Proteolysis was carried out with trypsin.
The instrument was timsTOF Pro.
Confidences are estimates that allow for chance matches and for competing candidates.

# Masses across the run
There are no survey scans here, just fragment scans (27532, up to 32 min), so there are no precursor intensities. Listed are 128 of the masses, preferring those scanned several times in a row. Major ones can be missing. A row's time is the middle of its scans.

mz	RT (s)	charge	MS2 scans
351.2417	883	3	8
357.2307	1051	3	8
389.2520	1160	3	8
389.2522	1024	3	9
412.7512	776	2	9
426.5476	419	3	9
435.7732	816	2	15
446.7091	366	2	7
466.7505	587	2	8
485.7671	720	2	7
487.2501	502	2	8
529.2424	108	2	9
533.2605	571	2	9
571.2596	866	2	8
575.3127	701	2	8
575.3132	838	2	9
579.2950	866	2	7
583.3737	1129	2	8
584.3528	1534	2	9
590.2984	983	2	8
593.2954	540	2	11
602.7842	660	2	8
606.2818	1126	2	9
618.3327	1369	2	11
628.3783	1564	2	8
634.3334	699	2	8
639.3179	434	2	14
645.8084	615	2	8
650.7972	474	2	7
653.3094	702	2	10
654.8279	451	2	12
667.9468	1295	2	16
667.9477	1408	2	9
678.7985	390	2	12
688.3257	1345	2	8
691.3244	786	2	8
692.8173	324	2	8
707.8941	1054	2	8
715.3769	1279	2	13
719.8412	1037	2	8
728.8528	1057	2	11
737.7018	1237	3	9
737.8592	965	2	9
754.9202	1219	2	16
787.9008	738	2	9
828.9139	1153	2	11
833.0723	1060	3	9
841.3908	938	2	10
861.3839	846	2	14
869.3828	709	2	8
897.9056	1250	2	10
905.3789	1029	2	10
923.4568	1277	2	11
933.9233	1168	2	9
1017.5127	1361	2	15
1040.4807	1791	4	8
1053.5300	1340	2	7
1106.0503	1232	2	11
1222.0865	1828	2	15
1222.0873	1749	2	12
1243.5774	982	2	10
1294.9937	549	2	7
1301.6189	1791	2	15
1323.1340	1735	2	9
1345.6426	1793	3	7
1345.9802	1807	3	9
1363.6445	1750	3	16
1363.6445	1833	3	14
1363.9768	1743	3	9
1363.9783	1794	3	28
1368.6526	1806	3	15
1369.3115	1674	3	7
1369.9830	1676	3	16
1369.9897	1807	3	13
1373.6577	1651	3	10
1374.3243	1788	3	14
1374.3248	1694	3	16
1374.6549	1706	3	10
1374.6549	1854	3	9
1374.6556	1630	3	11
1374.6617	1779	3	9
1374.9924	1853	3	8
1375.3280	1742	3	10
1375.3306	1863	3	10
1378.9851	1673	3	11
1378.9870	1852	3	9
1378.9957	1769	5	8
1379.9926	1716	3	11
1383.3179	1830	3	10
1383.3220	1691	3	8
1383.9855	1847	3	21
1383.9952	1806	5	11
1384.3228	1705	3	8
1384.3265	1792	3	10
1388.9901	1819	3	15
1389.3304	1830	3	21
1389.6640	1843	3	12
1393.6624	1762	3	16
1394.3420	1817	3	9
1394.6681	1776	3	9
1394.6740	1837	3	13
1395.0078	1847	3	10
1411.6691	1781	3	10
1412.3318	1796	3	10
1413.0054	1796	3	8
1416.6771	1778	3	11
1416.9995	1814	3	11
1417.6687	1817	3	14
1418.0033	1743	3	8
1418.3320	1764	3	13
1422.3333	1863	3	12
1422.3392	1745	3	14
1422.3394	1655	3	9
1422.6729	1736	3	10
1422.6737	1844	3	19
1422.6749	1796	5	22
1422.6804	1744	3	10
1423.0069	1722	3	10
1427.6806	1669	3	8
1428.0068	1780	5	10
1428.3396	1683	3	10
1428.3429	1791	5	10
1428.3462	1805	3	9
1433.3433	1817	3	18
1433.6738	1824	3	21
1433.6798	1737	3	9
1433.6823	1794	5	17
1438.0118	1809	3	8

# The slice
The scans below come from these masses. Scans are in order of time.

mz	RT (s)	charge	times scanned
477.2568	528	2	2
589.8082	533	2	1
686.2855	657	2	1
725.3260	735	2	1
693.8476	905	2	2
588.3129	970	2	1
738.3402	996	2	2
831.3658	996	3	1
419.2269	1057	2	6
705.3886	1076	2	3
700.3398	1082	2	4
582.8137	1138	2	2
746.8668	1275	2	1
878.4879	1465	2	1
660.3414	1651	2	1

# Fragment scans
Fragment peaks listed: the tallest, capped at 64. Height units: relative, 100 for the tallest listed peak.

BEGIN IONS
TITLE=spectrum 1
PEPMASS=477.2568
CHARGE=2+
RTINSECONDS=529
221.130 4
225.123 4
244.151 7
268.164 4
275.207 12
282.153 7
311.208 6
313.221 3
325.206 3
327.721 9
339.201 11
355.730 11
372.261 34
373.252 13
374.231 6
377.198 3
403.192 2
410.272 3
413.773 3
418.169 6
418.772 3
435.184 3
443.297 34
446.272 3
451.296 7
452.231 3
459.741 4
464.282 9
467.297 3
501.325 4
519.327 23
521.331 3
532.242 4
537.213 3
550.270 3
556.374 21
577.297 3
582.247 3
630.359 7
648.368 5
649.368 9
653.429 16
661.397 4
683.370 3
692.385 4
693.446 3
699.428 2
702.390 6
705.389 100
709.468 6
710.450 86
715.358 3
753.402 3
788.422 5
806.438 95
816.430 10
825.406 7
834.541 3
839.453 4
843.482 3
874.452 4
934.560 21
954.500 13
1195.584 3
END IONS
Match: FTGEFPKK
Conf.: confident, 99%
Fragment assignments:
221.13	a_2
275.21	y_2
372.26	y_3
435.18	b_4
519.33	y_4
582.25	b_5
630.36	y_5-H2O
648.37	y_5
705.39	y_6
788.42	y_7-H2O
806.44	y_7

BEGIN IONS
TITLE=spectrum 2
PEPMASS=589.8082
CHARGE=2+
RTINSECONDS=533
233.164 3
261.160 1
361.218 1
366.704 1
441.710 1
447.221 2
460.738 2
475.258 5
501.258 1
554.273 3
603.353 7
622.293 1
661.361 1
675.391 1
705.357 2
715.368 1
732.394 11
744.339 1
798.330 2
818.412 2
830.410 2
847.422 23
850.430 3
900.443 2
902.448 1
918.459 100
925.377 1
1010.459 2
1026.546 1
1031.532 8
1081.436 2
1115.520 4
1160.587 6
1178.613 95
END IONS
Match: FIADEKNVSR
Conf.: confident, 99%
Fragment assignments:
233.16	a_2
261.16	b_2
361.22	y_3
366.70	y_6++
447.22	b_4
475.26	y_4
603.35	y_5
715.37	y_6-NH3
732.39	y_6
818.41	b_7
847.42	y_7
900.44	b_8-NH3
918.46	y_8
1031.53	y_9
1178.61	prec

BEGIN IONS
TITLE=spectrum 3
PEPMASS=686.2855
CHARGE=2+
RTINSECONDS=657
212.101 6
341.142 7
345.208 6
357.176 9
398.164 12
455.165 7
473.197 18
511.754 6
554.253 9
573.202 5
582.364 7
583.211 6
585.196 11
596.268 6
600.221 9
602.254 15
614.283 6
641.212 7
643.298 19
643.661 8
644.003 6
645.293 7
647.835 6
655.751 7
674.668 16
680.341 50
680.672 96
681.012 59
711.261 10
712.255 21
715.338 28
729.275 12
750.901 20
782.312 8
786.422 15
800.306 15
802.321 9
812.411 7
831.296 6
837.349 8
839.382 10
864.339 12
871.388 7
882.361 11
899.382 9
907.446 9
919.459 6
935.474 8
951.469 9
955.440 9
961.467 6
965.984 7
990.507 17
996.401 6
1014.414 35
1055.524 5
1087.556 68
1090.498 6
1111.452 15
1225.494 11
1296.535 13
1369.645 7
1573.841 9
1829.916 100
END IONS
Match: GGDNAGEGAAVDPNAG
Conf.: fairly confident, 90%
Fragment assignments:
341.14	y_4-NH3
357.18	int(AAVD)
398.16	int(DPNA)
473.20	y_5
554.25	y_6-H2O
583.21	b_7-H2O
641.21	b_8-NH3
643.30	y_7
711.26	b_9-H2O
712.26	b_9-NH3
729.28	b_9
782.31	b_10-H2O
800.31	b_10
871.39	a_11
882.36	b_11-NH3
899.38	b_11
996.40	b_12-H2O
1014.41	b_12
1111.45	b_13
1225.49	b_14
1296.54	b_15

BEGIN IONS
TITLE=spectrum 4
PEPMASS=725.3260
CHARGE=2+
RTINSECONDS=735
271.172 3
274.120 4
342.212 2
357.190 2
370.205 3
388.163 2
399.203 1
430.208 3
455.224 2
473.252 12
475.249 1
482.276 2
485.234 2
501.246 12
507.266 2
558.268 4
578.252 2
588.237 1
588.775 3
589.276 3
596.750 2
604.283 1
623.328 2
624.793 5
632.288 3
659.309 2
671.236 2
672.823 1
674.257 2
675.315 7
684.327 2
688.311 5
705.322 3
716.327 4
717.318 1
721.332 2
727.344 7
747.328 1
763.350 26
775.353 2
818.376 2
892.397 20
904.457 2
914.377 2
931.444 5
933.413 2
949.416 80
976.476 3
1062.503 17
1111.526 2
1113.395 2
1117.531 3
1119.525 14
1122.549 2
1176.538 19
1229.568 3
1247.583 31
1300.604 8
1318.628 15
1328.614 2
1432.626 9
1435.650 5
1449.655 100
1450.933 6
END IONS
Match: MAAGGLGESSDEVAR
Conf.: fairly confident, 90%
Fragment assignments:
274.12	b_3
388.16	b_5
473.25	a_6
501.25	b_6
558.27	b_7
588.78	y_12++
589.28	y_12++ 13C
716.33	prec-H2O++
763.35	y_7
892.40	y_8
949.42	y_9
1062.50	y_10
1119.53	y_11
1176.54	y_12
1229.57	y_13-H2O
1247.58	y_13
1300.60	y_14-H2O
1318.63	y_14
1449.66	prec

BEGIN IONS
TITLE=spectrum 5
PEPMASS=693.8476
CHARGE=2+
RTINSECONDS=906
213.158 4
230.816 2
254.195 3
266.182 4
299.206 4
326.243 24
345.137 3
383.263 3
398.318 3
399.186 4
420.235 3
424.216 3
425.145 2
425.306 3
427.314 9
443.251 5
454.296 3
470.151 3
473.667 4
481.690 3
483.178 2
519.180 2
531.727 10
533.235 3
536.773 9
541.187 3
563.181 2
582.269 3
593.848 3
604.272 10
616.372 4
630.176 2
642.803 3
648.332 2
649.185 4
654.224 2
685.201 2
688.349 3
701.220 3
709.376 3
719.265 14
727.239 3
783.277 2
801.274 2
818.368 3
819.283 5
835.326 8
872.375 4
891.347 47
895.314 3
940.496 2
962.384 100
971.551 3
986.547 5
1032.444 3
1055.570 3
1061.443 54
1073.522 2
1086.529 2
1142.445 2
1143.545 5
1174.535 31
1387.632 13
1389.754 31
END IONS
Match: IVLVAGDDAC(cam)EPK
Conf.: confident, 99%
Fragment assignments:
213.16	b_2
326.24	b_3
383.26	int(VLVA)
425.31	b_4
481.69	y_9++
533.24	y_4
604.27	y_5
891.35	y_8
962.38	y_9
1061.44	y_10
1174.54	y_11

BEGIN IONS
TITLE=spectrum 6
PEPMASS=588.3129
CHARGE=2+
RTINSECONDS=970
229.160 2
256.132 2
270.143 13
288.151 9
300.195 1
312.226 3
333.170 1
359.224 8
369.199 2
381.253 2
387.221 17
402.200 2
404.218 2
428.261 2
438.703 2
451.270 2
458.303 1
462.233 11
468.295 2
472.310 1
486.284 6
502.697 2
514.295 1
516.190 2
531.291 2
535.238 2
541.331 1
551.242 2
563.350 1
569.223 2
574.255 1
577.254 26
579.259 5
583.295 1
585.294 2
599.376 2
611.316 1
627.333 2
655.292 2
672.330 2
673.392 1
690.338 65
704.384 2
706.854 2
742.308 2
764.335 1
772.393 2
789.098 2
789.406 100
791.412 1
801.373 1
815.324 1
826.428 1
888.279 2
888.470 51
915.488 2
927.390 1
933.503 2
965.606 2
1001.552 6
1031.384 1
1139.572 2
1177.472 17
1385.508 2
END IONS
Match: SSLVVLDSAER
Conf.: confident, 99%
Fragment assignments:
270.14	b_3-H2O
288.15	b_3
312.23	int(LVV)
359.22	a_4
387.22	b_4
462.23	y_4
486.28	b_5
577.25	y_5
599.38	b_6
672.33	y_6-H2O
690.34	y_6
772.39	y_7-NH3
789.41	y_7
888.47	y_8
1001.55	y_9

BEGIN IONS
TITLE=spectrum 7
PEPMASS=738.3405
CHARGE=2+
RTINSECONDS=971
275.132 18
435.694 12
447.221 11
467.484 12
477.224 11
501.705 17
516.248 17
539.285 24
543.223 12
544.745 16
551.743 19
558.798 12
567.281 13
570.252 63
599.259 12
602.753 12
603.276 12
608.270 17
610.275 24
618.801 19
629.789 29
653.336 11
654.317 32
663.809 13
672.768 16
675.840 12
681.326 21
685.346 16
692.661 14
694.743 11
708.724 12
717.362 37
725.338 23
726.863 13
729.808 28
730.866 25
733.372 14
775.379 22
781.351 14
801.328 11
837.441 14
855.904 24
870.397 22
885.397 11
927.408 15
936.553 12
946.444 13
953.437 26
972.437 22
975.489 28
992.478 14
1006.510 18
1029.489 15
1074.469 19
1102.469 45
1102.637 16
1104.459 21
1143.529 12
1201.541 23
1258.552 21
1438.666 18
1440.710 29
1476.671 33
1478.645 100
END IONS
Match: RGDPLDTDTMVGAQ
Conf.: leaning, 65%
Fragment assignments:
275.13	y_3
435.69	b_8++
477.22	b_9-H2O++
539.29	b_5
543.22	b_10-NH3++
551.74	b_10++
629.79	b_12++
654.32	b_6
870.40	b_8
953.44	b_9-H2O
1102.47	b_10
1201.54	b_11
1258.55	b_12

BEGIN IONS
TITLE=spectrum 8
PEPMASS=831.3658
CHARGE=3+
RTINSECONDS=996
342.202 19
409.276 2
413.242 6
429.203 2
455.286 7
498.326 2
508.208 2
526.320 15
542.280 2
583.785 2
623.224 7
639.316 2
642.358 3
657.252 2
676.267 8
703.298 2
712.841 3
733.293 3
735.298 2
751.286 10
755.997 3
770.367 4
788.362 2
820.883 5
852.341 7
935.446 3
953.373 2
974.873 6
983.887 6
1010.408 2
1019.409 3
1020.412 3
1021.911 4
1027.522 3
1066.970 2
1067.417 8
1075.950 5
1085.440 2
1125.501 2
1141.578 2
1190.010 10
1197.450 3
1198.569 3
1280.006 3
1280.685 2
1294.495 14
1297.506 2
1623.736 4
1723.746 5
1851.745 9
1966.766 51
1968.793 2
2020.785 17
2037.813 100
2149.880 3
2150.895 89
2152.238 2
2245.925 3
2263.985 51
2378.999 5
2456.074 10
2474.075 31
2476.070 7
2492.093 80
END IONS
Match: LDILADEKENGPEDTTQDDDMK
Conf.: confident, 99%
Fragment assignments:
342.20	b_3
455.29	b_4
498.33	a_5
508.21	y_4
526.32	b_5
623.22	y_5
639.32	b_12-H2O++
676.27	y_12++
712.84	b_13++
733.29	y_13++
751.29	y_6
770.37	b_14++
820.88	b_15++
852.34	y_7
935.45	b_17++
953.37	y_8
974.87	y_17-H2O++
983.89	y_17++
1010.41	y_18-H2O++
1019.41	y_18++
1027.52	b_9
1075.95	y_19++
1141.58	b_10
1190.01	y_21++
1197.45	y_10
1294.50	y_11
1623.74	b_15-NH3
1851.75	y_16
1966.77	y_17
2020.79	y_18-NH3
2037.81	y_18
2150.90	y_19
2263.99	y_20
2379.00	y_21
2492.09	prec

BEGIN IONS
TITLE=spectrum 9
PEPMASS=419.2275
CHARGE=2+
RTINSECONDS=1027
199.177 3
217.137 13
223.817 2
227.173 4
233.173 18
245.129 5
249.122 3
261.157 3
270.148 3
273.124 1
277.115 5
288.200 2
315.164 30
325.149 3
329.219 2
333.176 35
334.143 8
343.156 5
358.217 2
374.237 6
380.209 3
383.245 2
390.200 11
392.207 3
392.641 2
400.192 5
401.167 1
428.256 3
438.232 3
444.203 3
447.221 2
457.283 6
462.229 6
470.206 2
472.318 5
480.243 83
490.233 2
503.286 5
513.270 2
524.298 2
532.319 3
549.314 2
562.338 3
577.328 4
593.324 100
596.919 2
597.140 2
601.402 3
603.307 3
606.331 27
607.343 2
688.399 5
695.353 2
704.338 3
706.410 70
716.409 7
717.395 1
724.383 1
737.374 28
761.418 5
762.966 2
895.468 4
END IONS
Match: MLIFEGK
Conf.: fairly confident, 95%
Fragment assignments:
217.14	a_2
227.17	int(LI)
245.13	b_2
249.12	int(FE-CO)
261.16	int(IF)
277.12	int(FE)
315.16	y_3-H2O
333.18	y_3
358.22	b_3
390.20	int(IFE)
447.22	int(IFEG)
462.23	y_4-H2O
480.24	y_4
503.29	int(LIFE)
593.32	y_5
688.40	y_6-H2O
706.41	y_6

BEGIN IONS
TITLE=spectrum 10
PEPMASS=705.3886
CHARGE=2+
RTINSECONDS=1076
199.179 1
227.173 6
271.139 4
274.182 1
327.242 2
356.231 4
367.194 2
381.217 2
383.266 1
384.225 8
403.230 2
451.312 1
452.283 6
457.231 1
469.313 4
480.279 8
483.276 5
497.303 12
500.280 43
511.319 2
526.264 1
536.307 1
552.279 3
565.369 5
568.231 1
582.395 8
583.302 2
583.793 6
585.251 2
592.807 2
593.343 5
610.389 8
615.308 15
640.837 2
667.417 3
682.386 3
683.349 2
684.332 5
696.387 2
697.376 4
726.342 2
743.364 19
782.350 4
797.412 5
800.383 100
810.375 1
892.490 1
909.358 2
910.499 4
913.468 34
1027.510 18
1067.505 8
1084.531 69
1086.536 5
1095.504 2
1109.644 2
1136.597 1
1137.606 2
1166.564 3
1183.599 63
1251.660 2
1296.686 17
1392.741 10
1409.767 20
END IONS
Match: ILVGNLGQDPEVR
Conf.: confident, 99%
Fragment assignments:
199.18	a_2
227.17	b_2
271.14	int(VGN)
274.18	y_2
383.27	b_4
384.23	int(LVGN)
403.23	y_3
457.23	y_8++
469.31	a_5
480.28	b_5-NH3
497.30	b_5
500.28	y_4
582.40	a_6
583.30	y_11-H2O++
583.79	y_11-NH3++
610.39	b_6
615.31	y_5
667.42	b_7
696.39	prec-H2O++
726.34	y_6-NH3
743.36	y_6
800.38	y_7
892.49	b_9-H2O
910.50	b_9
913.47	y_8
1027.51	y_9
1067.51	y_10-NH3
1084.53	y_10
1136.60	b_11
1166.56	y_11-NH3
1183.60	y_11
1296.69	y_12
1409.77	prec

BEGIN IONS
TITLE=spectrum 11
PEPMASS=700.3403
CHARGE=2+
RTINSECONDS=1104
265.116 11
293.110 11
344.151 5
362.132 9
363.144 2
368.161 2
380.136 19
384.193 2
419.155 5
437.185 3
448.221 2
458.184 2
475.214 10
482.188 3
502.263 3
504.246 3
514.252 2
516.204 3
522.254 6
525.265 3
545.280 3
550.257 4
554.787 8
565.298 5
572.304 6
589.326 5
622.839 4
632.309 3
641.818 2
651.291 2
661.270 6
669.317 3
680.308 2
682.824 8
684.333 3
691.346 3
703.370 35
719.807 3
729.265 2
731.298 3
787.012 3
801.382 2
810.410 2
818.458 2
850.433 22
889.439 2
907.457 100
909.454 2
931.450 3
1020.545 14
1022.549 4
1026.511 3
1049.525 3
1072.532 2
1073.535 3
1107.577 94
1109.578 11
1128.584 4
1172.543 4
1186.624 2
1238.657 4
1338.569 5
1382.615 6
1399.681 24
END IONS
Match: YESLGFNEATIR
Conf.: confident, 99%
Fragment assignments:
265.12	a_2
293.11	b_2
362.13	b_3-H2O
380.14	b_3
475.21	b_4-H2O
502.26	y_9-NH3++
522.25	a_5
545.28	y_10-H2O++
550.26	b_5
572.30	y_5-NH3
589.33	y_5
691.35	prec-H2O++
703.37	y_6
850.43	y_7
889.44	y_8-H2O
907.46	y_8
1020.55	y_9
1107.58	y_10
1399.68	prec

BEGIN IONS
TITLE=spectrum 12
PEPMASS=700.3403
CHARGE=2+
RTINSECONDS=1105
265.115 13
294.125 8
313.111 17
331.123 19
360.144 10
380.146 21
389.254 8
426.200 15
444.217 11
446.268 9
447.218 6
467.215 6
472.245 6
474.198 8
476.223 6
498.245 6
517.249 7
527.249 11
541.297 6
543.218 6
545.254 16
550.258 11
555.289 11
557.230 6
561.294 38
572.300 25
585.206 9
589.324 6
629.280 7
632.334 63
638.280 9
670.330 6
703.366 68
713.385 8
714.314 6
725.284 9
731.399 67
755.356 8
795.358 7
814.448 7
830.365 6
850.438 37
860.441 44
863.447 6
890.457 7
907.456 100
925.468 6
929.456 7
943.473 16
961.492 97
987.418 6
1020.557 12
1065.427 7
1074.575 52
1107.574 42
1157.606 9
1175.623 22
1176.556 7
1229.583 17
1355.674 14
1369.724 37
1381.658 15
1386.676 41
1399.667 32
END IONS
Same precursor as scan 11 and at about the same time. Recurring here: that scan's b_3, b_5, y_5, y_6, y_7, y_8, y_9 and y_10.
Match: YESLGFNEATIR
Conf.: confident, 99%
Fragment assignments:
265.12	a_2
380.15	b_3
389.25	y_3
550.26	b_5
572.30	y_5-NH3
589.32	y_5
703.37	y_6
850.44	y_7
907.46	y_8
1020.56	y_9
1107.57	y_10

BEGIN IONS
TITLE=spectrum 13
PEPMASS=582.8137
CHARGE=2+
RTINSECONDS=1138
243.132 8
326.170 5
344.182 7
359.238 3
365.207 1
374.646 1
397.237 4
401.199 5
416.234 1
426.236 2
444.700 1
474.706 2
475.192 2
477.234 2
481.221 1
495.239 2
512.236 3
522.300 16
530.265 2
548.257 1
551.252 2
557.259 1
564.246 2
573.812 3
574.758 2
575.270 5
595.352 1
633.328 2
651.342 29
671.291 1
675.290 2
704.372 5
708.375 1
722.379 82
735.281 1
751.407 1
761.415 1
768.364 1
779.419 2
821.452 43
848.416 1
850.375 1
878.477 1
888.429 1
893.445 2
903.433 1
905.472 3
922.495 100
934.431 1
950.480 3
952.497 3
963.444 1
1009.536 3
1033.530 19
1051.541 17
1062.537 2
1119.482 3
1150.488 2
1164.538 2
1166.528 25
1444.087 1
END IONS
Match: IETVAEYLAR
Conf.: confident, 99%
Fragment assignments:
243.13	b_2
326.17	b_3-H2O
344.18	b_3
359.24	y_3
401.20	int(ETVA)
477.23	int(AEYL)
522.30	y_4
573.81	prec-H2O++
633.33	y_5-H2O
651.34	y_5
704.37	y_6-H2O
722.38	y_6
821.45	y_7
905.47	y_8-NH3
922.50	y_8
1033.53	y_9-H2O
1051.54	y_9

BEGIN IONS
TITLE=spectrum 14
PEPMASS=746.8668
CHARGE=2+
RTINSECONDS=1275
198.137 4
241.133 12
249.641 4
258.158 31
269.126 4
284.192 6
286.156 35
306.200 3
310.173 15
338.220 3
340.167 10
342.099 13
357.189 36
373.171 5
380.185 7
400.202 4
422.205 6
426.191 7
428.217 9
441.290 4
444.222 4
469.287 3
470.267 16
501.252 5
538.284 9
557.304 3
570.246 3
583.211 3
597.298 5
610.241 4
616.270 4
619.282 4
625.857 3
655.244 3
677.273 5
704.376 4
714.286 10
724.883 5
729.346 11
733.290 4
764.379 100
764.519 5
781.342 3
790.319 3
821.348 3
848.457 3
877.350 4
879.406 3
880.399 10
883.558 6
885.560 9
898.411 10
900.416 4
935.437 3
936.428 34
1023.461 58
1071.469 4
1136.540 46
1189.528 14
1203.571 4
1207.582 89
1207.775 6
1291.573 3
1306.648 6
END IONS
Match: WVALSGDPEDIYK
Conf.: confident, 99%
Fragment assignments:
258.16	a_2
286.16	b_2
310.17	y_2
357.19	b_3
373.17	int(LSGD)
470.27	b_4
538.28	y_4
557.30	b_5
729.35	b_7
764.38	y_6
879.41	y_7
936.43	y_8
1023.46	y_9
1136.54	y_10
1207.58	y_11
1306.65	y_12

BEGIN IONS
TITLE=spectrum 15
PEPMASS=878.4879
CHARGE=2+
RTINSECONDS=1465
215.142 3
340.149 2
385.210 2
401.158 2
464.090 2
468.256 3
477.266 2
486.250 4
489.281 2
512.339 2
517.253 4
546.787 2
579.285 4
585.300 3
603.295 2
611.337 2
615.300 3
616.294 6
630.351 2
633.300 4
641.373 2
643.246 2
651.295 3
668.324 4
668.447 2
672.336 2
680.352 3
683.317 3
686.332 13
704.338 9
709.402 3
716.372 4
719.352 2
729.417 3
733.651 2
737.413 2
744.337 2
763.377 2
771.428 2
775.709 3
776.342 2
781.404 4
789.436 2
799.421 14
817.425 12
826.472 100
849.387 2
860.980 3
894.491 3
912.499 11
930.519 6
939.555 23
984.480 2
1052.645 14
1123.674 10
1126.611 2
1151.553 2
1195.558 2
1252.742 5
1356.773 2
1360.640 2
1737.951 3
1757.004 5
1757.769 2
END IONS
Match: TITSTEALLPVLDQVR
Conf.: confident, 99%
Fragment assignments:
215.14	b_2
385.21	b_4-H2O
486.25	b_5-H2O
615.30	b_6-H2O
630.35	y_5
633.30	b_6
686.33	b_7-H2O
704.34	b_7
729.42	y_6
771.43	y_14++
799.42	b_8-H2O
817.43	b_8
826.47	y_7
912.50	b_9-H2O
930.52	b_9
939.56	y_8
1052.65	y_9
1123.67	y_10
1126.61	b_11
1252.74	y_11

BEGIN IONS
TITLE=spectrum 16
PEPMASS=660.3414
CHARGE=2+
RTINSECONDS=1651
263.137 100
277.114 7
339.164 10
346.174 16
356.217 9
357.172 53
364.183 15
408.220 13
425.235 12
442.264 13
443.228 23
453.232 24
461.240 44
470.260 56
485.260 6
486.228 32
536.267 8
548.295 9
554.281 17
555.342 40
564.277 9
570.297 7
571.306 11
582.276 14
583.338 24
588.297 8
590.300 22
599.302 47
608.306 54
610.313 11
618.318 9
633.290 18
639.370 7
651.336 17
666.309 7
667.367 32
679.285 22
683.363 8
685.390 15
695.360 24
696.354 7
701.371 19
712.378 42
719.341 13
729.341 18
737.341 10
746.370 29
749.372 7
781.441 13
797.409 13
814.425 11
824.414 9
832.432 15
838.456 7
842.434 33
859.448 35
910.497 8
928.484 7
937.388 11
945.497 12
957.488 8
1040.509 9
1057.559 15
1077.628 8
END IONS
Match: LNELLEFPTPF
Conf.: confident, 99%
Fragment assignments:
263.14	y_2
277.11	int(EF)
339.16	b_3-H2O
346.17	y_3-H2O
356.22	int(ELL)
357.17	b_3
364.18	y_3
442.26	a_4
443.23	y_4-H2O
453.23	b_4-NH3
461.24	y_4
470.26	b_4
555.34	a_5
583.34	b_5
590.30	y_5-H2O
608.31	y_5
651.34	prec-H2O++
695.36	b_6-NH3
712.38	b_6
719.34	y_6-H2O
737.34	y_6
832.43	y_7-H2O
842.43	b_7-NH3
859.45	b_7
945.50	y_8-H2O
1040.51	b_9-NH3
1057.56	b_9

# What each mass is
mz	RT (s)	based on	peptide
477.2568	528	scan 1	FTGEFPKK
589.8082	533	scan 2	FIADEKNVSR
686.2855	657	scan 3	GGDNAGEGAAVDPNAG
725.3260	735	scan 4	MAAGGLGESSDEVAR
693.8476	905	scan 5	IVLVAGDDAC(cam)EPK
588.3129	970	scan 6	SSLVVLDSAER
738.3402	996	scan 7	RGDPLDTDTMVGAQ (uncertain)
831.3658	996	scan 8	LDILADEKENGPEDTTQDDDMK
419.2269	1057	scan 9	MLIFEGK
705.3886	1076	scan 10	ILVGNLGQDPEVR
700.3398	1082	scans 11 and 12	YESLGFNEATIR
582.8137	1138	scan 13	IETVAEYLAR
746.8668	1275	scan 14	WVALSGDPEDIYK
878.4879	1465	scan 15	TITSTEALLPVLDQVR
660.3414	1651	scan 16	LNELLEFPTPF